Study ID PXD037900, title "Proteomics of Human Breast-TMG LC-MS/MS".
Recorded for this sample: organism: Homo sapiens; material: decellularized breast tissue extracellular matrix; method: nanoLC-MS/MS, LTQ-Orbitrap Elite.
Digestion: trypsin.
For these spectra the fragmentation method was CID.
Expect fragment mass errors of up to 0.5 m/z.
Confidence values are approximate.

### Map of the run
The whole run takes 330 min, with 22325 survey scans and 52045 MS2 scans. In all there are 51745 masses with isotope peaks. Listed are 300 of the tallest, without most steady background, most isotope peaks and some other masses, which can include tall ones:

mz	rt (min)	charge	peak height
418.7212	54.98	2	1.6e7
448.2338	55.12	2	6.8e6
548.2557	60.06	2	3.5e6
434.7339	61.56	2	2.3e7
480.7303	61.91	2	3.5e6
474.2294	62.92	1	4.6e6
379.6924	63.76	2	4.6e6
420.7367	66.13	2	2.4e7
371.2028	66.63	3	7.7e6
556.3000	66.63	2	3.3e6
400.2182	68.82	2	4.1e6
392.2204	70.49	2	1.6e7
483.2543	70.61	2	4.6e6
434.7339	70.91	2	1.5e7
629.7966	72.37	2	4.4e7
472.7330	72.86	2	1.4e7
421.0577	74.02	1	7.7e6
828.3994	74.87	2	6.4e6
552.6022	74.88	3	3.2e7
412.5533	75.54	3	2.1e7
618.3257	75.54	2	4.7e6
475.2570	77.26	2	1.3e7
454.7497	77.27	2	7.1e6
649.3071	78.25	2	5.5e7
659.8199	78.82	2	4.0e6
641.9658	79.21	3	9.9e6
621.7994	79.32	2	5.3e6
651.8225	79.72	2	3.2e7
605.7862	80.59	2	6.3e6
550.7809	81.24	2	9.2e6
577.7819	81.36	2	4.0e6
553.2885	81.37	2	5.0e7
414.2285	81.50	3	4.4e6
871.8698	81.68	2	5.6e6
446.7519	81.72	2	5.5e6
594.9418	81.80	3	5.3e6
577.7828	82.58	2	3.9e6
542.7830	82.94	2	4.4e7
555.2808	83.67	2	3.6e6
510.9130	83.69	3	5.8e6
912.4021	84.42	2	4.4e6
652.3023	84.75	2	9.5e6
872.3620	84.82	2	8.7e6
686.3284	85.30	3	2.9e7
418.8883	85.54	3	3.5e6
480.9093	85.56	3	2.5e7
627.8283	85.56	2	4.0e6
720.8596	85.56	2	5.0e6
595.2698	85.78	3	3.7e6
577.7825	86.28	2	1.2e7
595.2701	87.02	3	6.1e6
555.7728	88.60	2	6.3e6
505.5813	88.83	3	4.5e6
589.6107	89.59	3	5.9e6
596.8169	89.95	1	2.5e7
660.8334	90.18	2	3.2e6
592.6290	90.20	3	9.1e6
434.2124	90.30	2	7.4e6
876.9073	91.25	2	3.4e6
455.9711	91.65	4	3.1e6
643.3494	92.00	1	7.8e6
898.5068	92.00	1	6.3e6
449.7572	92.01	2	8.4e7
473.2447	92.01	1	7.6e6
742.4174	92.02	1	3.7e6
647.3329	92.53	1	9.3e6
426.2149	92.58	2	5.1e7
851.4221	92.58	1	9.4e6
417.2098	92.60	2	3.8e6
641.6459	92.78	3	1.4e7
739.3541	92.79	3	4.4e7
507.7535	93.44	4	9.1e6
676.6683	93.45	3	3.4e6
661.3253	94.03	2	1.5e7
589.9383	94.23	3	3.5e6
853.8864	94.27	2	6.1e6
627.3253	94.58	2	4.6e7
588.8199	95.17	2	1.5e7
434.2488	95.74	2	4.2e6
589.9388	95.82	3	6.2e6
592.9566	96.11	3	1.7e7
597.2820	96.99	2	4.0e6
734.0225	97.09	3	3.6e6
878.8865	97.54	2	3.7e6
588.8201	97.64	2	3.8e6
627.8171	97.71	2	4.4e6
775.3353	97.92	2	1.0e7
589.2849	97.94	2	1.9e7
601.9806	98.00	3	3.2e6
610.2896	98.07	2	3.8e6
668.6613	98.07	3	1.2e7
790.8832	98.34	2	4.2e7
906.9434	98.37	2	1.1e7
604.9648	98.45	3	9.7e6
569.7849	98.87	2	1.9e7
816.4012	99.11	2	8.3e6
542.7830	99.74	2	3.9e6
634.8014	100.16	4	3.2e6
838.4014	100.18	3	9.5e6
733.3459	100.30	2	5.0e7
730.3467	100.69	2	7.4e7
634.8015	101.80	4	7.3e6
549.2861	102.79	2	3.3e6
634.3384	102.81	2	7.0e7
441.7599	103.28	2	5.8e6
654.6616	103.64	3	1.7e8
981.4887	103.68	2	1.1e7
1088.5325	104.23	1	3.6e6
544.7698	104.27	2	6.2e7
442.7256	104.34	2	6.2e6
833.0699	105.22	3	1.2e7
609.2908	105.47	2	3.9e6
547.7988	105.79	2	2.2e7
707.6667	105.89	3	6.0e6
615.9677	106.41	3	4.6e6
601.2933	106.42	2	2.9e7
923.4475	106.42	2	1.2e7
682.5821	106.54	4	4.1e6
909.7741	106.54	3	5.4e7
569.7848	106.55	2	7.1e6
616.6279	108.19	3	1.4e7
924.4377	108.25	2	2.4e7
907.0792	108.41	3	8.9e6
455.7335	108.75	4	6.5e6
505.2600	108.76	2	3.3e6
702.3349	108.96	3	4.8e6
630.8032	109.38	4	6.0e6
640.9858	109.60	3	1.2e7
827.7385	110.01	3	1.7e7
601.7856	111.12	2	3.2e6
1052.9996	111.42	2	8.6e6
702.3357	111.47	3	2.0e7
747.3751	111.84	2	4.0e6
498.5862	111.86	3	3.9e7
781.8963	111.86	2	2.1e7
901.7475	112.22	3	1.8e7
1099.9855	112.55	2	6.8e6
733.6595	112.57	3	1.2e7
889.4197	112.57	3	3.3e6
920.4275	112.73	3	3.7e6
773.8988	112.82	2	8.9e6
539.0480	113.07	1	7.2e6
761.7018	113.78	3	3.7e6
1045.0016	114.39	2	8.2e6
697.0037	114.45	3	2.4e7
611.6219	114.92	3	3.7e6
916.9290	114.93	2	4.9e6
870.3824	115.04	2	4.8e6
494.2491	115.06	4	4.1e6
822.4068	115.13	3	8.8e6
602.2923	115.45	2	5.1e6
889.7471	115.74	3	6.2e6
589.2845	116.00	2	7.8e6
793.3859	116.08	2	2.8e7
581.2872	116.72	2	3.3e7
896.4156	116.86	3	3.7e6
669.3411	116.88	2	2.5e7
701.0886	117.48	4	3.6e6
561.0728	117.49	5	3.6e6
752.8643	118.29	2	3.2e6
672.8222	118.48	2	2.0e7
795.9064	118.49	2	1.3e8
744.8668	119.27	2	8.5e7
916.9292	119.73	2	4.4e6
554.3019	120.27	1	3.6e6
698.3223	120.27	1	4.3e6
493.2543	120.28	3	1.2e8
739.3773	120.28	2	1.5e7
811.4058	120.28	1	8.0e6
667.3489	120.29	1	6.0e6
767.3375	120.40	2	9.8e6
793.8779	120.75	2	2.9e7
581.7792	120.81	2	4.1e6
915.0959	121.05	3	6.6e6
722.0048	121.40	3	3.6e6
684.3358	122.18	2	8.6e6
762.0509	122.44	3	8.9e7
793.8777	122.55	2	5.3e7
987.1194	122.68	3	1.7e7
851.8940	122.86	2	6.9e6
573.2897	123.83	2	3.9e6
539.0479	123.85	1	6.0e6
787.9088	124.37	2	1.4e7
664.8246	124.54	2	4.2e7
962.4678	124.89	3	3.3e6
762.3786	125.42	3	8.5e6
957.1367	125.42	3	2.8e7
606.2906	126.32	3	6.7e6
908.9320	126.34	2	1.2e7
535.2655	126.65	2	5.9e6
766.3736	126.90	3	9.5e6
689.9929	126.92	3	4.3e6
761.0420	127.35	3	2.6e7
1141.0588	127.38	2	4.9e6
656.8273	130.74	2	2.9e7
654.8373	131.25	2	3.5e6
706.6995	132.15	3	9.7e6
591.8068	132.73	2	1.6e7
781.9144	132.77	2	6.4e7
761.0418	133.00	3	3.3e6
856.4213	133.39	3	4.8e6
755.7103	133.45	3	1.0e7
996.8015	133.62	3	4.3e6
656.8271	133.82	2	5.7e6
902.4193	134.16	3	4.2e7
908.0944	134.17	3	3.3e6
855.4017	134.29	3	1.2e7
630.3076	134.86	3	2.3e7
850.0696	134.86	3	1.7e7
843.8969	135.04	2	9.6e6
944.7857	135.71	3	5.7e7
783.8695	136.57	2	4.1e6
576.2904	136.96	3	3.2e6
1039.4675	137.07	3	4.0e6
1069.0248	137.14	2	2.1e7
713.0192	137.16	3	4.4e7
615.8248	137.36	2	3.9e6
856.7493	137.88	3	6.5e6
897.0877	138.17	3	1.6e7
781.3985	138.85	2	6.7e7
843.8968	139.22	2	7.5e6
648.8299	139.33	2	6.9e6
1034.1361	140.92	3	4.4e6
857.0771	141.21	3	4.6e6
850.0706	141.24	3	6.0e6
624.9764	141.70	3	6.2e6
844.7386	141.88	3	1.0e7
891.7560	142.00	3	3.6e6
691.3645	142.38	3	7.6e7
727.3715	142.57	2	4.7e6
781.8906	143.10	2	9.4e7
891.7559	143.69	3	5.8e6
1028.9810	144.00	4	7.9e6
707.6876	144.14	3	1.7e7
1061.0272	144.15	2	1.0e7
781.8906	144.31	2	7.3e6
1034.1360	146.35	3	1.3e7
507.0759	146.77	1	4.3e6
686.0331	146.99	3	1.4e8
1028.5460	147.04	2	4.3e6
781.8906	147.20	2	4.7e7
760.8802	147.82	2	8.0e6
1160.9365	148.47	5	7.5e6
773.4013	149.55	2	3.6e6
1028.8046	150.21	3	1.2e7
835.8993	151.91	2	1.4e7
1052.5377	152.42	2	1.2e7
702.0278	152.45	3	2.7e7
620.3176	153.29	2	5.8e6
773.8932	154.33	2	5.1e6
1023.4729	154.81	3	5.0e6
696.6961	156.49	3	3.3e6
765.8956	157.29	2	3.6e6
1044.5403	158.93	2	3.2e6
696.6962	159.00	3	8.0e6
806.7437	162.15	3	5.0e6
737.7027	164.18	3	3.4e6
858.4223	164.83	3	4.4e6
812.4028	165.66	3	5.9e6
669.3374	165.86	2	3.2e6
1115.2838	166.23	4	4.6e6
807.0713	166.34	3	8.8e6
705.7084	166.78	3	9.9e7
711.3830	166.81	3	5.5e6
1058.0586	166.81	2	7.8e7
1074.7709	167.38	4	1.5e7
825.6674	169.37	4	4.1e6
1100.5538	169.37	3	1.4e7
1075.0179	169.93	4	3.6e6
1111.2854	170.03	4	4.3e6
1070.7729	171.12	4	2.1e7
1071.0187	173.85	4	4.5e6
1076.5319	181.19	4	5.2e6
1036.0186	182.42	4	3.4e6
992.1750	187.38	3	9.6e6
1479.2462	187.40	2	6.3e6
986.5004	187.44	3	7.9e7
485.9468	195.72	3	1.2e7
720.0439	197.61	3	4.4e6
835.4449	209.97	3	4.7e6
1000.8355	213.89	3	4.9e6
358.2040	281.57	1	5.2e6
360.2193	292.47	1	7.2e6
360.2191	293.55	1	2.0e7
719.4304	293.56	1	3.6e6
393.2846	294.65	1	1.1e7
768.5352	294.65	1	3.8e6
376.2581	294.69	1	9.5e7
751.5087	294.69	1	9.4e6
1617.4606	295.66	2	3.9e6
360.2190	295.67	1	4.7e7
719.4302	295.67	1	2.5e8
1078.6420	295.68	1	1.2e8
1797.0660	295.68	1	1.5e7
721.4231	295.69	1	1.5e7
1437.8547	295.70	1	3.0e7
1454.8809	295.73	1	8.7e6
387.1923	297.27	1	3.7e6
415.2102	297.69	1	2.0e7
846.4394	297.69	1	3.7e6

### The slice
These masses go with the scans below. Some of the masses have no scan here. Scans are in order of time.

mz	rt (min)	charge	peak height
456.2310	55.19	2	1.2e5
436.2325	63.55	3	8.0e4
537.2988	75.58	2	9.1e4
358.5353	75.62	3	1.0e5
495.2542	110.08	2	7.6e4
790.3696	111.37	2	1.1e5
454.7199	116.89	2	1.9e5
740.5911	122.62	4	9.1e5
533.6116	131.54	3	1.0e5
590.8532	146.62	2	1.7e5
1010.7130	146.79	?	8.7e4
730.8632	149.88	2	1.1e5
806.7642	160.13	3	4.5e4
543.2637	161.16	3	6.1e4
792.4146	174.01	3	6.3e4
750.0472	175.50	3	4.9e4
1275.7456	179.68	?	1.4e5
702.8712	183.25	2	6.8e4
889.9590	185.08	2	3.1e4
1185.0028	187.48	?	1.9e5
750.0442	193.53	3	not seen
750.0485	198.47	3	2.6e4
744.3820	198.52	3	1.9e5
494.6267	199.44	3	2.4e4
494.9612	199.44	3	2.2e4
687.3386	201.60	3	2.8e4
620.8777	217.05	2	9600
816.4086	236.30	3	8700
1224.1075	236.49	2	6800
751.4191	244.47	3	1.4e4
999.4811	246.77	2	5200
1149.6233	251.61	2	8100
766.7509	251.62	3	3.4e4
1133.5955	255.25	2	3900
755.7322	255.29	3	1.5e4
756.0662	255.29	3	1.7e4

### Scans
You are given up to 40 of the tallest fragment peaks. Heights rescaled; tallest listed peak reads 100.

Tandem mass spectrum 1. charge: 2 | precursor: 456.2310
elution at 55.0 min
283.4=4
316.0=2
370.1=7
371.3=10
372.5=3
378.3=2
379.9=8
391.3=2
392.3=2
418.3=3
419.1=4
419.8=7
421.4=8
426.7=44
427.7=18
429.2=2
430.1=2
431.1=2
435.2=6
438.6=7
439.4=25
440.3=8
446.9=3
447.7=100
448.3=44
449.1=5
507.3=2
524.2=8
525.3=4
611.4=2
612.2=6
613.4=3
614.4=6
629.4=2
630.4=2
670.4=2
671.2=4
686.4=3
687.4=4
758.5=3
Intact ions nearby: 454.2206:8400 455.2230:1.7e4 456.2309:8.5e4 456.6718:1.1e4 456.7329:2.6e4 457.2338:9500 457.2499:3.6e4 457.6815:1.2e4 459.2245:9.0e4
Ions assigned: y(8) 686.4, b(7) 524.2, y(4)-NH3 371.3, y(7)-NH3 612.2, b(6)-H2O 449.1, y(7)-NH3+i 613.4
Peptide call: GPAGPSGP[+15.9949]AGK (outside chance) or GPAGP[+15.9949]SGPAGK (outside chance) or GP[+15.9949]AGPSGPAGK (outside chance)

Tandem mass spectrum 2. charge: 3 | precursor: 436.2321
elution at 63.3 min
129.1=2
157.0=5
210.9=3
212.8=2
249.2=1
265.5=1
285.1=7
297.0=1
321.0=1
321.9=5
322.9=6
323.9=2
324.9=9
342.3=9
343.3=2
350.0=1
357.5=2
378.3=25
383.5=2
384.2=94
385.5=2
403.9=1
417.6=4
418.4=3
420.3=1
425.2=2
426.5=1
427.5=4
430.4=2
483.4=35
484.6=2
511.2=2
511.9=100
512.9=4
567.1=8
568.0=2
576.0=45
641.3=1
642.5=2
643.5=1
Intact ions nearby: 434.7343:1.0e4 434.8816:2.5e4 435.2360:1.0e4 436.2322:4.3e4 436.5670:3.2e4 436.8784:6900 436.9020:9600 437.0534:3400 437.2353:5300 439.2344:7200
Ions assigned: none
Peptide call: not identified

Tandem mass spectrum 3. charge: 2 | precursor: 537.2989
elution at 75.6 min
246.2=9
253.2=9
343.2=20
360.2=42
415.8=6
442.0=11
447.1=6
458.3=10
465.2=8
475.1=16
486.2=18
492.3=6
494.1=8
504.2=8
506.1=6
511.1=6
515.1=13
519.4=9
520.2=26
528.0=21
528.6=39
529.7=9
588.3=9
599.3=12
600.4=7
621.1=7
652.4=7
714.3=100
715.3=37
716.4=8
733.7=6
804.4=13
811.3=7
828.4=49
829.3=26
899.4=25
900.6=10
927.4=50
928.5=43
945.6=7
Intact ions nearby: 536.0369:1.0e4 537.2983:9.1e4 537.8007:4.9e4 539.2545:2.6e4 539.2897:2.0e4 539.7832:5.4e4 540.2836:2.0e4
Ions assigned: y(2) +VK 246.2, y(3) +N 360.2, y(4) +D 475.1, y(5) +I 588.3, y(7) +SE 804.4, b(4) 486.2, b(5) +I 599.3, b(6) +D 714.3, b(7) +N 828.4, b(8) +V 927.4, y(3)-NH3 343.2, b(2)-NH3 253.2, b(7)-NH3 811.3, a(8) 899.4, a(4) or y(4)-NH3 458.3, parent-H2O^2 528.6, b(6)+i 715.3, b(7)+i 829.3
Peptide call: LRSEIDNVK (probable)

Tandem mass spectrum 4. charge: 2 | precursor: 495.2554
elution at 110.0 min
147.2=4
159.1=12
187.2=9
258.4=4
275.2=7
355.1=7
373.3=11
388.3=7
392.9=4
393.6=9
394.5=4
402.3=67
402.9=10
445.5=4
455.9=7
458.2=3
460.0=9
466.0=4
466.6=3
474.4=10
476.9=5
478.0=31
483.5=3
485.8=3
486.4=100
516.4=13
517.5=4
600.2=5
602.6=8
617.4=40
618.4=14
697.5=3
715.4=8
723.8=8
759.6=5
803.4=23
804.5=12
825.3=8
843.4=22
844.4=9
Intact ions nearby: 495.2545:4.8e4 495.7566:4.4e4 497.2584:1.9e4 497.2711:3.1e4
Ions assigned: y(1) +K 147.2, y(2) +Q 275.2, y(3) +L 388.3, y(4) +Q 516.4, y(5) +T 617.4, y(6) +W 803.4, y(6)^2 402.3, y(7)^2 +D 460.0, b(2) +AD 187.2, b(3) +W 373.3, b(6) +TQL 715.4, b(7) +Q 843.4, b(3)-H2O 355.1, b(6)-H2O 697.5, b(7)-H2O 825.3, parent-H2O^2 486.4, y(4)+i 517.5, y(5)+i 618.4, y(6)+i 804.5, b(7)+i 844.4
Peptide call: ADWTQLQK (probable)

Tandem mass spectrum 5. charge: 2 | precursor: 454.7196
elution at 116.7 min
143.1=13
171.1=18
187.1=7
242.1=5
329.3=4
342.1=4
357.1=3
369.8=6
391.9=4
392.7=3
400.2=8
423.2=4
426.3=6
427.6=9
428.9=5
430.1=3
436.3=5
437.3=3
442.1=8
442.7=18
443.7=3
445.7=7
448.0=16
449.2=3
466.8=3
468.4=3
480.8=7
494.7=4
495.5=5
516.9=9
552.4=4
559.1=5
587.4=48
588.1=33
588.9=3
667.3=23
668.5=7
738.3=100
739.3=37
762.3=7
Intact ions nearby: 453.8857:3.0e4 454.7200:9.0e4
Ions assigned: y(3) +FEK 423.2, y(5) +DE 667.3, y(6) +A 738.3, y(6)^2 369.8, y(7)^2 +L 426.3, b(2) +GL 171.1, b(3) +A 242.1, b(4) +D 357.1, b(7) +EFE 762.3, a(2) 143.1, y(5)+i 668.5, y(6)+i 739.3
Peptide call: GLADEFEK (probable)

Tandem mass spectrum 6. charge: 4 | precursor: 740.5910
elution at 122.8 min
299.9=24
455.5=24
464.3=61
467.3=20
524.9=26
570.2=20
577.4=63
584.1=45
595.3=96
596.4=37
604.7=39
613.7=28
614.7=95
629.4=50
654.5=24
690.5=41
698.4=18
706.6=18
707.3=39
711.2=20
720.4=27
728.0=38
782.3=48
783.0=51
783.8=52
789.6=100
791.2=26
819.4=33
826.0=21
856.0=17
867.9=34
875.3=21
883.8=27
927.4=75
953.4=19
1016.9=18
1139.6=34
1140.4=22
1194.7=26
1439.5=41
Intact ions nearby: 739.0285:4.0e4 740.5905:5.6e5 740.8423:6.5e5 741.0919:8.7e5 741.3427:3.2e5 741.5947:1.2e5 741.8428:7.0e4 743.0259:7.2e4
Ions assigned: y(7) 629.4, y(10) +P[+15.9949]GQ 927.4, y(10)^2 464.3, y(13)^2 +P[+15.9949]GE 613.7, y(17)^2 791.2, y(18)^2 +G 819.4, y(19)^2 +Q 883.8, b(6) 467.3, b(8) +GA 595.3, b(14) 1194.7, b(16)^2 +QG 690.5, b(20)^2 867.9, b(23)^2 +P[+15.9949]GE 1016.9, b(8)+i 596.4
Peptide call: GPP[+15.9949]GAAGAP[+15.9949]GPQGFQGPAGEP[+15.9949]GEP[+15.9949]GQTGPAGAR (outside chance)

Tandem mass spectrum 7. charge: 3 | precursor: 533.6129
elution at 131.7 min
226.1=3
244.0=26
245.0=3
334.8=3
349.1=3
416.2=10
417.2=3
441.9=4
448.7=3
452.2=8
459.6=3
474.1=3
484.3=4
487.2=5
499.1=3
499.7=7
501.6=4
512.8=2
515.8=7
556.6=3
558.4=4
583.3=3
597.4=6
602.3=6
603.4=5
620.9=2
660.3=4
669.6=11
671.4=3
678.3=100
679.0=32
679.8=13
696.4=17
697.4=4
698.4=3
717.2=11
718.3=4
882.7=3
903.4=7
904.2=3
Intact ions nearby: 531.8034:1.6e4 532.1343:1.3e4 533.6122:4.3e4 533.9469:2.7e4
Ions assigned: y(4) 416.2, y(5) +A 487.2, y(6) +D 602.3, y(7) +D 717.2, y(9) +GE 903.4, y(9)^2 452.2, y(11)^2 +LV 558.4, b(4) 484.3, b(5) +L 597.4, b(6) +V 696.4, b(8)^2 +GE 441.9, b(12)^2 620.9, b(13)^2 +D 678.3, y(2)-H2O 226.1, b(13)-H2O^2 669.6, y(2) or y(5)^2 244.0, y(4)+i 417.2, b(6)+i 697.4, y(7)+i 718.3, y(9)+i 904.2
Peptide call: IKLELVGEDDAGDPK (secure)

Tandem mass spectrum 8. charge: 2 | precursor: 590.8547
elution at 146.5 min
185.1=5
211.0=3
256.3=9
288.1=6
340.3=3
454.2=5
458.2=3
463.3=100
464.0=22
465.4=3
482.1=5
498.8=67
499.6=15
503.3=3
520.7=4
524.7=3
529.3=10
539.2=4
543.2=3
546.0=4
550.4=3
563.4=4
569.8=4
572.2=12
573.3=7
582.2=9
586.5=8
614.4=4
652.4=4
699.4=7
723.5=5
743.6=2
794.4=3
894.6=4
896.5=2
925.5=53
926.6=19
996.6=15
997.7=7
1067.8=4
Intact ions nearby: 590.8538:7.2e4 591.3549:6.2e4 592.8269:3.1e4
Ions assigned: y(2) +IR 288.1, y(4) +AV 458.2, y(5) +A 529.3, y(6) +G 586.5, y(7) +L 699.4, y(9) +PE 925.5, y(9)^2 463.3, y(10) +A 996.6, y(10)^2 498.8, b(2) +IA 185.1, b(3) +A 256.3, b(5) +PE 482.1, b(7) +LG 652.4, b(8) +A 723.5, b(9) +A 794.4, y(9)+i 926.6, y(10)+i 997.7
Peptide call: IAAPELGAAVIR (secure)

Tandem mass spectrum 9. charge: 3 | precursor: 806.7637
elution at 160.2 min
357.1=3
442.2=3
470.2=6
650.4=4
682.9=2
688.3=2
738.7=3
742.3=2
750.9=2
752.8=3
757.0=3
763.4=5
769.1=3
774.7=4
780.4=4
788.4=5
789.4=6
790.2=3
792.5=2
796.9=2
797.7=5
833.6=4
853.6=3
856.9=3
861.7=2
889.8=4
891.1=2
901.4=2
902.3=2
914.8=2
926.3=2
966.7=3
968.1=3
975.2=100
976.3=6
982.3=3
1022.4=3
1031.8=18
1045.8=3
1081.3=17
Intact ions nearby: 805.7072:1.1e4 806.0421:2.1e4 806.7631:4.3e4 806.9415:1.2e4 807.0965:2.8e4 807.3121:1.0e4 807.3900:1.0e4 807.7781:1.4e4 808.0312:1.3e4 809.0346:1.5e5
Ions assigned: y(17)^2 833.6, y(20)^2 +PDA 975.2, y(21)^2 +I 1031.8, y(22)^2 +V 1081.3, b(5) 470.2, b(14)^2 682.9
Peptide call: SGIVIPDAAAEKPDQGEVLAVGPGK (probable)

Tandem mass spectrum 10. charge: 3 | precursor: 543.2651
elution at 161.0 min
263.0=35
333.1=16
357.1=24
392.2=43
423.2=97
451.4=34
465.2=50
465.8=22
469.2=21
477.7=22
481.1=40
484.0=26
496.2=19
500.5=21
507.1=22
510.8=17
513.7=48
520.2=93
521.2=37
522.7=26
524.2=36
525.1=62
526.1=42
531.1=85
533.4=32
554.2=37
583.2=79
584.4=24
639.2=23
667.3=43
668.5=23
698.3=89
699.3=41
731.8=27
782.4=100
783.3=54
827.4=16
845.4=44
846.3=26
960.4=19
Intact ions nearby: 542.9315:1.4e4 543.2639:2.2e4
Ions assigned: y(3) +SVK 333.1, y(4) +Y 496.2, y(5) +S 583.2, y(6) +D 698.3, y(7) +F 845.4, y(7)^2 423.2, y(8) +D 960.4, y(8)^2 481.1, y(9)^2 +F 554.2, b(3) +RSI 357.1, b(4) +Y 520.2, b(5) +F 667.3, b(6) +D 782.4, b(6)^2 392.2, b(7)^2 +F 465.2, b(8)^2 +D 522.7, b(12)-H2O^2 731.8, b(4)+i 521.2, y(5)+i 584.4, b(5)+i 668.5, y(6)+i 699.3, b(6)+i 783.3, y(7)+i 846.3
Peptide call: RSIYFDFDSYSVK at M+1 (secure)

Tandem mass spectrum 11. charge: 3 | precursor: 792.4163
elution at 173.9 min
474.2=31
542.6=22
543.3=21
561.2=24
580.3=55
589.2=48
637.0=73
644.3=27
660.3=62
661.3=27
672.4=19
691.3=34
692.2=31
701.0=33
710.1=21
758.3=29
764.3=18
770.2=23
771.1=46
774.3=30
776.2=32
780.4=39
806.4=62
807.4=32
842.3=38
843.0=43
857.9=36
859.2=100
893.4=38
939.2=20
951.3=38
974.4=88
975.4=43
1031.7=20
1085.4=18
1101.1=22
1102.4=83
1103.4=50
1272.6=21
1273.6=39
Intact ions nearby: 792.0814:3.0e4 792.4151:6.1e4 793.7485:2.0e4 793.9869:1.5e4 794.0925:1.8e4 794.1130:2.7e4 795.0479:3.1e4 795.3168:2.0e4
Ions assigned: y(4) 474.2, y(5) +D 589.2, y(6) +A 660.3, y(8) +AQ 859.2, y(9) +D 974.4, y(10) +Q 1102.4, y(13)^2 +AGL 672.4, y(16)^2 +DPQ 842.3, b(6) 691.3, b(7) +D 806.4, b(11)^2 580.3, b(13)^2 +LQ 701.0, b(14)^2 +D 758.3, b(16)^2 +AQ 857.9, b(17)^2 +A 893.4, b(18)^2 +D 951.3, b(21)^2 +DIA 1101.1, y(7)-H2O 770.2, b(12)^2 or y(12)^2 637.0, b(10)-NH3 or y(10)-NH3 1085.4, y(12) or b(12) 1272.6, y(6)+i 661.3, b(7)+i 807.4, y(9)+i 975.4, y(10)+i 1103.4
Peptide call: IHTLLIDPQAGLQDAQADDIAR at M+1 (secure)

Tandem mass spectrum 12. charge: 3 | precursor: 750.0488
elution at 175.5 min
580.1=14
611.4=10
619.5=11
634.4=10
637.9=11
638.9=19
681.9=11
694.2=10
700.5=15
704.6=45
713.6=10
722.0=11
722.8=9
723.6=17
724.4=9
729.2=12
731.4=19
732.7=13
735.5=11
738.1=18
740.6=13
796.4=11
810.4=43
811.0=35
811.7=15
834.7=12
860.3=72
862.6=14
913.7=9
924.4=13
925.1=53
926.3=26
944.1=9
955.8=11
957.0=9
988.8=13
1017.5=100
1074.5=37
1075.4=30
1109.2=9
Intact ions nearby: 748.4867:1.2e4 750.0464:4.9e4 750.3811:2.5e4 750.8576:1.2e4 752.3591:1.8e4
Ions assigned: y(6) 634.4, y(8) +DI 862.6, y(11)^2 +REE 638.9, y(12)^2 +M 704.6, y(14)^2 +LV 810.4, y(15)^2 +V 860.3, y(16)^2 +E 924.4, y(17)^2 +Q 988.8, y(18)^2 +G 1017.5, y(19)^2 +D 1074.5
Peptide call: VDGQEVLVMREEDIM[+15.9949]AVVAK at M+1 (probable)

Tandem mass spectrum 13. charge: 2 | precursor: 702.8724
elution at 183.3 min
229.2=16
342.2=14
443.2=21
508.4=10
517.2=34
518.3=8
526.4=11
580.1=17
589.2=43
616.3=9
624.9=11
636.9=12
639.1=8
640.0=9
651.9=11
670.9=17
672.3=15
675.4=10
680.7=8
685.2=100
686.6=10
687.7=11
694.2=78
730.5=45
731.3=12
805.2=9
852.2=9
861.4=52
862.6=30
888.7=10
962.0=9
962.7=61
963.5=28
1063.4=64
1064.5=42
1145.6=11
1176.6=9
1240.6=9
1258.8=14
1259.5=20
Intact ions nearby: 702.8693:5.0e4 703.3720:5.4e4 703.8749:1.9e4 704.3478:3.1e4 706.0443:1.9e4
Ions assigned: y(5) 517.2, y(6) +V 616.3, y(7) +N 730.5, y(8) +M 861.4, y(9) +T 962.7, y(10) +T 1063.4, y(11) +L 1176.6, y(11)^2 589.2, b(2) +DL 229.2, b(3) +L 342.2, b(4) +T 443.2, b(6) +TM 675.4, b(8) +NV 888.7, b(11) +DAA 1145.6, b(12) +I 1258.8, b(5)-H2O 526.4, b(12)-H2O 1240.6, parent-H2O^2 694.2, y(5)+i 518.3, y(7)+i 731.3, y(8)+i 862.6, y(10)+i 1064.5
Peptide call: DLLTTMNVDAAIK (secure)

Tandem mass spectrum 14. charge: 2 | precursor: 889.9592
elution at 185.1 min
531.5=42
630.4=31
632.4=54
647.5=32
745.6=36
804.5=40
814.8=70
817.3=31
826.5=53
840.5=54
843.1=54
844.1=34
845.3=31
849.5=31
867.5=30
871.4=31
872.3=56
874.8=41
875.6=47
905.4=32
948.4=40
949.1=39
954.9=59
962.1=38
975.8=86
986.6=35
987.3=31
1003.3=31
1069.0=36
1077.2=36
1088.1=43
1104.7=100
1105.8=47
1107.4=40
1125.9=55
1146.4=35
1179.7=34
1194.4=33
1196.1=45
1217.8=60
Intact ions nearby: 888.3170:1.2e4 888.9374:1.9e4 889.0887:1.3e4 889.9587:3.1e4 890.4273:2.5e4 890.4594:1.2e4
Ions assigned: y(4) 531.5, y(5) +T 632.4, y(6) +I 745.6, y(7) +E 874.8, y(8) +T 975.8, y(9) +E 1104.7, y(10) +L 1217.8, b(7) 804.5, y(9)+i 1105.8
Peptide call: IYDGLLETEITEVQR (secure)

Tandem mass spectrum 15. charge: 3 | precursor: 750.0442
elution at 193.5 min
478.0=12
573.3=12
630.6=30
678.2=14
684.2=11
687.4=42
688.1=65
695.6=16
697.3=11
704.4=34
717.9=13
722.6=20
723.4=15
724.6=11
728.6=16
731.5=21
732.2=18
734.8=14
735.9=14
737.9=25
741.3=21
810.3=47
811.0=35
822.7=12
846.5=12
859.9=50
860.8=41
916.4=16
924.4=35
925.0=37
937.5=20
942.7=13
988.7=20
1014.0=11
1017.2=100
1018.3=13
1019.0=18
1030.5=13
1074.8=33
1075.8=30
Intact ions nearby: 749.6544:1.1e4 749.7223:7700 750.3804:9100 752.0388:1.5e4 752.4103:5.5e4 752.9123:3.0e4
Ions assigned: y(7) 731.5, y(8) +D 846.5, y(12)^2 704.4, y(14)^2 +LV 810.3, y(15)^2 +V 859.9, y(16)^2 +E 924.4, y(17)^2 +Q 988.7, y(18)^2 +G 1017.2, y(19)^2 +D 1074.8, b(7) 741.3, b(16)^2 916.4
Peptide call: VDGQEVLVM[+15.9949]REEDIMAVVAK at M+1 (probable)

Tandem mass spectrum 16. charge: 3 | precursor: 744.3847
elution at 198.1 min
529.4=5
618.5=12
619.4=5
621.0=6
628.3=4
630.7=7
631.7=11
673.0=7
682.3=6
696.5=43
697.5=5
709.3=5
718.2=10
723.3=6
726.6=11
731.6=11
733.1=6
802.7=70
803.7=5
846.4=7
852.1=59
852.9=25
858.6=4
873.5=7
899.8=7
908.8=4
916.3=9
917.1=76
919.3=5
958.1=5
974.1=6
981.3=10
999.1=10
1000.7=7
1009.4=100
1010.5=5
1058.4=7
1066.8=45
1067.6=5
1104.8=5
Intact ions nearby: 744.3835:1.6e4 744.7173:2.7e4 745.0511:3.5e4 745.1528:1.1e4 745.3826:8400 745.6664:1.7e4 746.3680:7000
Ions assigned: y(6) 618.5, y(7) +I 731.6, y(8) +D 846.4, y(10) +EE 1104.8, y(12)^2 +MR 696.5, y(14)^2 +LV 802.7, y(15)^2 +V 852.1, y(16)^2 +E 916.3, y(18)^2 +GQ 1009.4, y(19)^2 +D 1066.8, b(5) 529.4, b(6) +V 628.3, b(17)^2 958.1, y(6)+i 619.4
Peptide call: VDGQEVLVMREEDIMAVVAK (secure)

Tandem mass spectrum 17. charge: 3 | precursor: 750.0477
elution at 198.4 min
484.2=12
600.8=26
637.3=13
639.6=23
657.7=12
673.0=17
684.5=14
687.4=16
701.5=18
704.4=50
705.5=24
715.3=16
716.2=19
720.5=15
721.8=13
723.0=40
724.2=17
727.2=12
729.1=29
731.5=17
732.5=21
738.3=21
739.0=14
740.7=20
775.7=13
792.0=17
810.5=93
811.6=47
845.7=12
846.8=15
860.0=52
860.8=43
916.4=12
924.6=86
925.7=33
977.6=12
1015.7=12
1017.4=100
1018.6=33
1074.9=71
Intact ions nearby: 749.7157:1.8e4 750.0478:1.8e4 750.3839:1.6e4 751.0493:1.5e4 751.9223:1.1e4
Ions assigned: y(7) 731.5, y(12)^2 704.4, y(14)^2 +LV 810.5, y(15)^2 +V 860.0, y(16)^2 +E 924.6, y(18)^2 +GQ 1017.4, y(19)^2 +D 1074.9, b(11)^2 637.3, b(12)^2 +E 701.5, b(16)^2 916.4, b(18)^2 +VV 1015.7
Peptide call: VDGQEVLVM[+15.9949]REEDIMAVVAK at M+1 (probable)

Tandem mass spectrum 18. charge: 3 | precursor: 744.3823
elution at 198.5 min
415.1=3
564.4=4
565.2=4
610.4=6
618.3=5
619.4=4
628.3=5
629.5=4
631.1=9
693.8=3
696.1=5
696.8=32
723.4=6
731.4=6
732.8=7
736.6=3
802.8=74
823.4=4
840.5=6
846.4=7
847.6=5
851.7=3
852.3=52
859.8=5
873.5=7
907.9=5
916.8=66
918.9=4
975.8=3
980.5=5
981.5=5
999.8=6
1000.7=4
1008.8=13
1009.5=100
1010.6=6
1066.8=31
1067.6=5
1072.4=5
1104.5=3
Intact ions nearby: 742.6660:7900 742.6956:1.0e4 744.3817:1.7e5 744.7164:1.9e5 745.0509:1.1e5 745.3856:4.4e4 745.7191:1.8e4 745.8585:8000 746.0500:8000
The same precursor as scan 16 and at about the same time. Recurring here: scan 16's y(7), y(8), y(10), y(12)^2, y(14)^2, y(15)^2, y(16)^2 and y(19)^2.
Ions assigned: y(6) 618.3, y(7) +I 731.4, y(8) +D 846.4, y(10) +EE 1104.5, y(11)^2 +R 631.1, y(12)^2 +M 696.8, y(14)^2 +LV 802.8, y(15)^2 +V 852.3, y(16)^2 +E 916.8, y(17)^2 +Q 980.5, y(18)^2 +G 1008.8, y(19)^2 +D 1066.8, b(6) 628.3, b(8) +LV 840.5, b(10)^2 +MR 564.4, b(8)-NH3 823.4
Peptide call: VDGQEVLVMREEDIMAVVAK (secure)

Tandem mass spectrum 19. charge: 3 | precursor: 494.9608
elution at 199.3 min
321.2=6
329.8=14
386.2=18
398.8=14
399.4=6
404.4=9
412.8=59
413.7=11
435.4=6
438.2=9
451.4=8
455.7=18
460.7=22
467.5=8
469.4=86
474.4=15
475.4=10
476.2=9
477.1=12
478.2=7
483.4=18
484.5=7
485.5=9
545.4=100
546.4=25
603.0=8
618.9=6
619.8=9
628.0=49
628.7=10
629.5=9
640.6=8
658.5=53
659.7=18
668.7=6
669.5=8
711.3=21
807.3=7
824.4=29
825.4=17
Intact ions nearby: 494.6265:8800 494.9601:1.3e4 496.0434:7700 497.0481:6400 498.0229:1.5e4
Ions assigned: y(4) 474.4, y(5) +A 545.4, y(6) +L 658.5, y(6)^2 329.8, y(7)^2 +L 386.2, y(11)^2 628.0, b(6) 711.3, b(7) +L 824.4, b(7)^2 412.8, b(8)^2 +L 469.4, b(12)^2 668.7, y(11)-H2O^2 618.9, b(7)-NH3 807.3, b(11)-H2O^2 603.0, y(5)+i 546.4, y(6)+i 659.7, b(7)+i 825.4
Peptide call: NLRPDDLLATILK at M+1 (secure)

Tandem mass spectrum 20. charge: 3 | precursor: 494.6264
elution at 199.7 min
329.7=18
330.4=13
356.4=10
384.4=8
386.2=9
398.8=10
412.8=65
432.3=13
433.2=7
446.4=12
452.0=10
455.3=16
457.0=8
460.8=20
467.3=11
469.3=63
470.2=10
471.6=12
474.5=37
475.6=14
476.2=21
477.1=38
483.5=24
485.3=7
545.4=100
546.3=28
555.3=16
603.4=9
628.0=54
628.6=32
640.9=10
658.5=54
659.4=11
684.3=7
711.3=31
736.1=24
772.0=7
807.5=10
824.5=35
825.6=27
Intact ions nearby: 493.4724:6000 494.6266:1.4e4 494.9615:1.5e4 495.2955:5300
Ions assigned: y(4) 474.5, y(5) +A 545.4, y(6) +L 658.5, y(6)^2 329.7, y(7)^2 +L 386.2, y(11)^2 628.0, y(12)^2 +L 684.3, y(12)^3 457.0, b(3) +NLR 384.4, b(6) +PDD 711.3, b(6)^2 356.4, b(7) +L 824.5, b(7)^2 412.8, b(8)^2 +L 469.3, b(10)^2 +AT 555.3, y(4)+i 475.6, y(5)+i 546.3, y(6)+i 659.4
Peptide call: NLRPDDLLATILK (secure)

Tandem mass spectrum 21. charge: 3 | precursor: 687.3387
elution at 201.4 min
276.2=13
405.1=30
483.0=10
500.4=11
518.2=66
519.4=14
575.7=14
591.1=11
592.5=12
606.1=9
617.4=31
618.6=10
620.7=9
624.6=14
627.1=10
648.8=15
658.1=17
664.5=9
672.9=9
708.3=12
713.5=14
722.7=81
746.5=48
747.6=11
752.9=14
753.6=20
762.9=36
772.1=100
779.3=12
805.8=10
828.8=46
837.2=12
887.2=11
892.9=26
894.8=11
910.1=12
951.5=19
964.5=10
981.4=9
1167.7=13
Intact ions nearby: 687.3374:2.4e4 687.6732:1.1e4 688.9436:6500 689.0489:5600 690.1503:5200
Ions assigned: y(2) +TR 276.2, y(3) +E 405.1, y(4) +L 518.2, y(5) +V 617.4, y(6) +E 746.5, y(14)^2 887.2, y(15)^2 +E 951.5, b(7) 753.6, b(9) +LD 981.4, b(10) +W 1167.7, b(11)^2 +F 658.1, b(13)^2 +EV 772.1, b(14)^2 +L 828.8, b(15)^2 +E 892.9, y(4)-H2O 500.4, b(11)-H2O^2 648.8, b(12)-H2O^2 713.5, b(13)-H2O^2 762.9, b(12)^2 or y(11)^2 722.7, y(4)+i 519.4, y(6)+i 747.6
Peptide call: ASETLNHLDWFEVLETR (secure)

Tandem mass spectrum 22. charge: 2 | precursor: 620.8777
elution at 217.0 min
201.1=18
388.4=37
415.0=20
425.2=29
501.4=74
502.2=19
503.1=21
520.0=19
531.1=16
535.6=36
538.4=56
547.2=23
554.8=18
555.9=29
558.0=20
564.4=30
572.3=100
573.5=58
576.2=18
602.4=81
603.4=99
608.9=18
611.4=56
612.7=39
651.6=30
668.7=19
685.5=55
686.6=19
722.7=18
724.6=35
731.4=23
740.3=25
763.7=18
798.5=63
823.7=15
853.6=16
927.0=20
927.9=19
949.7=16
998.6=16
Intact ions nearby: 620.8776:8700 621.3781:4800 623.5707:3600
Ions assigned: y(3) +LQK 388.4, y(4) +L 501.4, y(5) +A 572.3, y(6) +L 685.5, y(7) +L 798.5, y(9) +AE 998.6, b(7) 740.3, b(8) +L 853.6, b(4)-H2O 425.2, parent-H2O^2 611.4, parent-NH3^2 612.7, y(4)+i 502.2, y(6)+i 686.6
Peptide call: EIAELLALLQK (secure)

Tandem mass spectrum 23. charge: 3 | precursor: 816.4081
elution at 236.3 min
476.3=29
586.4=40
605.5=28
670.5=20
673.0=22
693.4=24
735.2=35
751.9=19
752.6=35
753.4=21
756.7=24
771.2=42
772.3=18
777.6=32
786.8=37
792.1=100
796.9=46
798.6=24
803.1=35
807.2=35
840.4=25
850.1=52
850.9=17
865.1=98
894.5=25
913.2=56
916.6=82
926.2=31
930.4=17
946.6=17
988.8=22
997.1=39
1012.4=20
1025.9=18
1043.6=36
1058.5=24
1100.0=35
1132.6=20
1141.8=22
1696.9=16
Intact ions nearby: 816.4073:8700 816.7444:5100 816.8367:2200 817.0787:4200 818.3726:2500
Ions assigned: y(4) 476.3, y(5) +E 605.5, y(6) +F 752.6, y(14)^2 796.9, b(7) 670.5, b(11) 1012.4, b(15)^2 735.2, b(16)^2 +I 792.1, y(20)-H2O^2 1058.5, b(18)-H2O^2 or b(10) 913.2, y(6)+i 753.4
Peptide call: LAEAGVEADGVEVDNILFELESK (probable)

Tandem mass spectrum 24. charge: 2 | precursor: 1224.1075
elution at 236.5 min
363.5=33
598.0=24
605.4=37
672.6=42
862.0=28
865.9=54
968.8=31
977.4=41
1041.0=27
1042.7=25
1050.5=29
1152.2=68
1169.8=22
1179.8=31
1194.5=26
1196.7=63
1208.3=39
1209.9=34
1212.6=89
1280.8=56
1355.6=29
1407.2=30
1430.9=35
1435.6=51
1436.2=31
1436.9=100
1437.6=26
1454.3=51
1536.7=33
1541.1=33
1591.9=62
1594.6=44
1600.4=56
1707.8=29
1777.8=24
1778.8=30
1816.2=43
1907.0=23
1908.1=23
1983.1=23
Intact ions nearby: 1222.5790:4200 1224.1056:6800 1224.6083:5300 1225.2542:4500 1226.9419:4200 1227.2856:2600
Ions assigned: y(3) +ESK 363.5, y(5) +EL 605.4, y(12) 1435.6, y(14) +GV 1591.9, y(16) +AD 1777.8, y(17) +E 1907.0, b(14) 1355.6, y(16)+i 1778.8, y(17)+i 1908.1
Peptide call: LAEAGVEADGVEVDNILFELESK (probable)

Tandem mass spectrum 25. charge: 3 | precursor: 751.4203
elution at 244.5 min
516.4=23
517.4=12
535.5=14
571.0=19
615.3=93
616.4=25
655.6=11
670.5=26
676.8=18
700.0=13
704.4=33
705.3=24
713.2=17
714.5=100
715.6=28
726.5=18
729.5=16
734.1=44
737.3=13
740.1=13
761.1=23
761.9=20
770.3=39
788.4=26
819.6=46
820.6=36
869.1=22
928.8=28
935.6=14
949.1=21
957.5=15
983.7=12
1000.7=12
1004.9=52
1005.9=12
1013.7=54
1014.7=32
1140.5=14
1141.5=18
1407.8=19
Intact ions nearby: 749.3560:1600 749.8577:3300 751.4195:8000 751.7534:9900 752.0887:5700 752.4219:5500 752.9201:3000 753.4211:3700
Ions assigned: y(4) 516.4, y(5) +V 615.3, y(6) +V 714.5, y(8) +TL 928.8, y(19)^2 1013.7, b(6) 655.6, b(10)^2 535.5, b(11) +A 1140.5, b(11)^2 571.0, b(15)^2 770.3, b(16)^2 +V 819.6, b(17)^2 +V 869.1, b(14)-H2O 1407.8, b(14)-H2O^2 704.4, b(15)-H2O^2 761.1, a(7) 726.5, y(5)+i 616.4, y(6)+i 715.6
Peptide call: LIIAEDVEGEALATLVVNNIR (probable)

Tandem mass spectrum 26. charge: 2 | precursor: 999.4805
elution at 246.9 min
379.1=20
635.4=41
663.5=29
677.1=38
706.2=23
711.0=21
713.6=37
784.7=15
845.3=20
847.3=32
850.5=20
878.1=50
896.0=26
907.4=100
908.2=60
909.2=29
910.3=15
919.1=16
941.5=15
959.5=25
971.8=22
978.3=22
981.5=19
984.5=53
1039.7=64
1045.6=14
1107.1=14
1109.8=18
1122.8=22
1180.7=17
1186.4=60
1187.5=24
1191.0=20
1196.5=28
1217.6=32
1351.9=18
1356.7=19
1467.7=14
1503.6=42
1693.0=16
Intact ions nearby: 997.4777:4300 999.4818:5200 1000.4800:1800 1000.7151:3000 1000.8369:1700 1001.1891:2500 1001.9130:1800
Ions assigned: y(5) 635.4, y(6) +A 706.2, y(9) +DAF 1039.7, y(10) +F 1186.4, y(12) +GI 1356.7, y(13) +F 1503.6, y(16)^2 +PNV 907.4, b(9) 959.5, b(4)-NH3 379.1, b(9)-H2O 941.5, y(10)+i 1187.5
Peptide call: LAPNVFGIFDAFASEEDR (probable)

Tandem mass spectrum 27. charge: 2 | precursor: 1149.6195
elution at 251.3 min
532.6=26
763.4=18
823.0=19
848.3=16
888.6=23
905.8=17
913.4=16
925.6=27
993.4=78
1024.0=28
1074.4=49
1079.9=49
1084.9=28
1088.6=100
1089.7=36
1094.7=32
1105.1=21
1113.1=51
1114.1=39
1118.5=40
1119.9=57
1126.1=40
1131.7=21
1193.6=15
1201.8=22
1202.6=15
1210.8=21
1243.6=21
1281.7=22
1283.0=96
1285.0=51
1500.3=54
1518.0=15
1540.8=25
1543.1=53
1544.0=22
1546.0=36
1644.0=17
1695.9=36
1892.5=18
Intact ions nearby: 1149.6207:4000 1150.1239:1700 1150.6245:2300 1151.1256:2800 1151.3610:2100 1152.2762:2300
Ions assigned: y(8) 888.6, y(10) +AE 1088.6, y(11) +I 1201.8, y(15) 1543.1, y(16) +T 1644.0, b(12) 1210.8, b(13) +A 1281.7, b(17) 1695.9, b(12)-NH3 1193.6, y(10)+i 1089.7, y(15)+i 1544.0
Peptide call: EDIAILTGGQVIAEEVGLTLEK (probable)

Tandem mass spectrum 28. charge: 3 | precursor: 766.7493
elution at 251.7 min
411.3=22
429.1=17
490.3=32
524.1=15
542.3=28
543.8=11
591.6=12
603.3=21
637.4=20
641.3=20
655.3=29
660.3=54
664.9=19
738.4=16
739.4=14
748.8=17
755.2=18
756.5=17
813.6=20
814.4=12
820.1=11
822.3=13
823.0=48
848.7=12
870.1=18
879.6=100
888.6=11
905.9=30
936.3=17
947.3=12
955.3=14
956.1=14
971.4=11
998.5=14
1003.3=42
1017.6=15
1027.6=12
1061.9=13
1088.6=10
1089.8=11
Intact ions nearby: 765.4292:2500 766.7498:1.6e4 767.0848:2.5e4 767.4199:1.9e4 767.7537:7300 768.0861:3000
Ions assigned: y(4) 490.3, y(5) +L 603.3, y(6) +G 660.3, y(8) +EV 888.6, y(9) +E 1017.6, y(10) +A 1088.6, y(16)^2 822.3, y(19)^2 +AIL 971.4, y(20)^2 +I 1027.6, b(4) 429.1, b(5) +I 542.3, b(6) +L 655.3, b(7) +T 756.5, b(10) +GGQ 998.5, b(13)^2 +VIA 641.3, b(16)^2 +EEV 820.1, b(17)^2 +G 848.7, b(19)^2 +LT 955.3, b(6)-H2O 637.4, b(7)-H2O 738.4, b(20)-H2O^2 1003.3, b(8) or y(16)-H2O^2 813.6
Peptide call: EDIAILTGGQVIAEEVGLTLEK (secure)

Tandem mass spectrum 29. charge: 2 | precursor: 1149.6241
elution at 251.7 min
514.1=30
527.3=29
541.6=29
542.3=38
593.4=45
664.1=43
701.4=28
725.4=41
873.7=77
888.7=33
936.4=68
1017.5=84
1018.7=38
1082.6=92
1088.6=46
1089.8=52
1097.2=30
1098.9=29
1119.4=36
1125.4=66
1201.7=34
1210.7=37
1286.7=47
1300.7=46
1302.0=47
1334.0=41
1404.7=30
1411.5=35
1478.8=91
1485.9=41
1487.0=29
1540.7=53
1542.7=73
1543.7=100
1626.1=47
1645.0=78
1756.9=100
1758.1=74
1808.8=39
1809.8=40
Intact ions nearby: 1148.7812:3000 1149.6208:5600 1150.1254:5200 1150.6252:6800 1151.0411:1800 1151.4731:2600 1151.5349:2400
The same neutral mass as scan 28, at another charge and at about the same time. Shared peaks include that scan's b(5), y(9) and y(10).
Ions assigned: y(9) 1017.5, y(10) +A 1088.6, y(11) +I 1201.7, y(12) +V 1300.7, y(14) +GQ 1485.9, y(15) +G 1542.7, y(17) +LT 1756.9, b(5) 542.3, b(11) 1097.2, b(12) +I 1210.7, b(18) 1808.8, y(14)+i 1487.0, y(17)+i 1758.1, b(18)+i 1809.8
Peptide call: EDIAILTGGQVIAEEVGLTLEK (probable)

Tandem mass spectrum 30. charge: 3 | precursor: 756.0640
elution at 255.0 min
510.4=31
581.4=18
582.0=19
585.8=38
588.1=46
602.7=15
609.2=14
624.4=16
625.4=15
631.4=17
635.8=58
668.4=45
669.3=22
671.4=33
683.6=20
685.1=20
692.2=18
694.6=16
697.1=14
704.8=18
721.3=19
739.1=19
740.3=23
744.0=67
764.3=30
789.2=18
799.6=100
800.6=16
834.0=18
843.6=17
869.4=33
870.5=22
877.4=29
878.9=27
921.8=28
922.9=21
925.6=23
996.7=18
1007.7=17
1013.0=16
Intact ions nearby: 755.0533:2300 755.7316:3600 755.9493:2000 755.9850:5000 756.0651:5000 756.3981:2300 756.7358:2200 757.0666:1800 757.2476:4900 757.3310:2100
Ions assigned: y(4) 510.4, y(5) +A 581.4, y(6) +S 668.4, y(8) +WA 925.6, y(17)^2 877.4, b(13)^2 585.8, b(14)^2 +V 635.8, b(16)^2 +AW 764.3, b(17)^2 +A 799.6, b(19)^2 +SA 878.9, y(9) or y(20)-H2O^2 996.7, y(6)+i 669.3
Peptide call: IAASGLSASELVAVAWASASTFR at M+1 (probable)

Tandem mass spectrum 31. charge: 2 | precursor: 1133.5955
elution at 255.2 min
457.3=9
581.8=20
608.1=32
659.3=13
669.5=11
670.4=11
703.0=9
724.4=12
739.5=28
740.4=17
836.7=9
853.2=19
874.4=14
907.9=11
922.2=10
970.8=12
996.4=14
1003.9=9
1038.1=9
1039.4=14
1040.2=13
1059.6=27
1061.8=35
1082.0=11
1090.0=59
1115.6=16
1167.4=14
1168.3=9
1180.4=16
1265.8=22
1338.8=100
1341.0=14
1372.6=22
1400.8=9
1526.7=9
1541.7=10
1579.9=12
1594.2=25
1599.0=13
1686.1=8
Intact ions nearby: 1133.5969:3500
Ions assigned: y(7) 739.5, y(9) +AW 996.4, y(12) +VAV 1265.8, b(15) 1341.0, b(16) +W 1526.7, b(17)-H2O 1579.9, y(7)+i 740.4
Peptide call: IAASGLSASELVAVAWASASTFR at M+1 (uncertain)

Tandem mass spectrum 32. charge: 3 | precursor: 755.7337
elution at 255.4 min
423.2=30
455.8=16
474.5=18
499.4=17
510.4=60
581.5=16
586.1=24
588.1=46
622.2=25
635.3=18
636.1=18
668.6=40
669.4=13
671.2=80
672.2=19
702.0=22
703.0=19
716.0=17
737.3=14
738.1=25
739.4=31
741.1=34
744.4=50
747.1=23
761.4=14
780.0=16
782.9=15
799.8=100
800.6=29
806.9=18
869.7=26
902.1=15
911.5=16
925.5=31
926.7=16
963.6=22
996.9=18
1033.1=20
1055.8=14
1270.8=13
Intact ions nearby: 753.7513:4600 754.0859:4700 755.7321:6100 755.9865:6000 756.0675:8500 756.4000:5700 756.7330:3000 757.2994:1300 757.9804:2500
Ions assigned: y(3) +TFR 423.2, y(4) +S 510.4, y(5) +A 581.5, y(6) +S 668.6, y(7) +A 739.4, y(8) +W 925.5, b(13)^2 586.1, b(14)^2 +V 635.3, b(17)^2 +AWA 799.8, b(21)-H2O^2 963.6, b(15)^2 or b(8) 671.2, b(19)-H2O^2 or b(10)-H2O 869.7, y(6)+i 669.4
Peptide call: IAASGLSASELVAVAWASASTFR (probable)

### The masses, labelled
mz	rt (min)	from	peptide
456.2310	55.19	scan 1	GPAGPSGP[+15.9949]AGK (only a guess)
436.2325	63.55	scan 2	not assigned
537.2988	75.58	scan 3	LRSEIDNVK
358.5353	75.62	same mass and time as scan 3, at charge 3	LRSEIDNVK
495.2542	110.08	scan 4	ADWTQLQK
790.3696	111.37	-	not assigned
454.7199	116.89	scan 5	GLADEFEK
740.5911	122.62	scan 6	GPP[+15.9949]GAAGAP[+15.9949]GPQGFQGPAGEP[+15.9949]GEP[+15.9949]GQTGPAGAR (only a guess)
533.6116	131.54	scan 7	IKLELVGEDDAGDPK
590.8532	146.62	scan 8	IAAPELGAAVIR
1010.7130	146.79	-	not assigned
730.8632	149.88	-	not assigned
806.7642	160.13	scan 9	SGIVIPDAAAEKPDQGEVLAVGPGK
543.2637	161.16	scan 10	RSIYFDFDSYSVK at M+1
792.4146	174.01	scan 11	IHTLLIDPQAGLQDAQADDIAR at M+1
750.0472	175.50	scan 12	VDGQEVLVMREEDIM[+15.9949]AVVAK at M+1
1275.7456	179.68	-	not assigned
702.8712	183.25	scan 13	DLLTTMNVDAAIK
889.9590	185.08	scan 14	IYDGLLETEITEVQR
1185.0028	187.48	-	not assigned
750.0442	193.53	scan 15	VDGQEVLVM[+15.9949]REEDIMAVVAK at M+1
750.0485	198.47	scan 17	VDGQEVLVM[+15.9949]REEDIMAVVAK at M+1
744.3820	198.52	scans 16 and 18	VDGQEVLVMREEDIMAVVAK
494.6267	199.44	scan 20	NLRPDDLLATILK
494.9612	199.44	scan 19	NLRPDDLLATILK at M+1
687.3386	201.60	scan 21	ASETLNHLDWFEVLETR
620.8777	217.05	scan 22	EIAELLALLQK
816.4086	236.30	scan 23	LAEAGVEADGVEVDNILFELESK
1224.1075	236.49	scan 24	LAEAGVEADGVEVDNILFELESK
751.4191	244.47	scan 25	LIIAEDVEGEALATLVVNNIR
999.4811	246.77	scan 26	LAPNVFGIFDAFASEEDR
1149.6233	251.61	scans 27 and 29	EDIAILTGGQVIAEEVGLTLEK
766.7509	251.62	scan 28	EDIAILTGGQVIAEEVGLTLEK
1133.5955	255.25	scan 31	IAASGLSASELVAVAWASASTFR at M+1 (uncertain)
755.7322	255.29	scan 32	IAASGLSASELVAVAWASASTFR
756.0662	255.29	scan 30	IAASGLSASELVAVAWASASTFR at M+1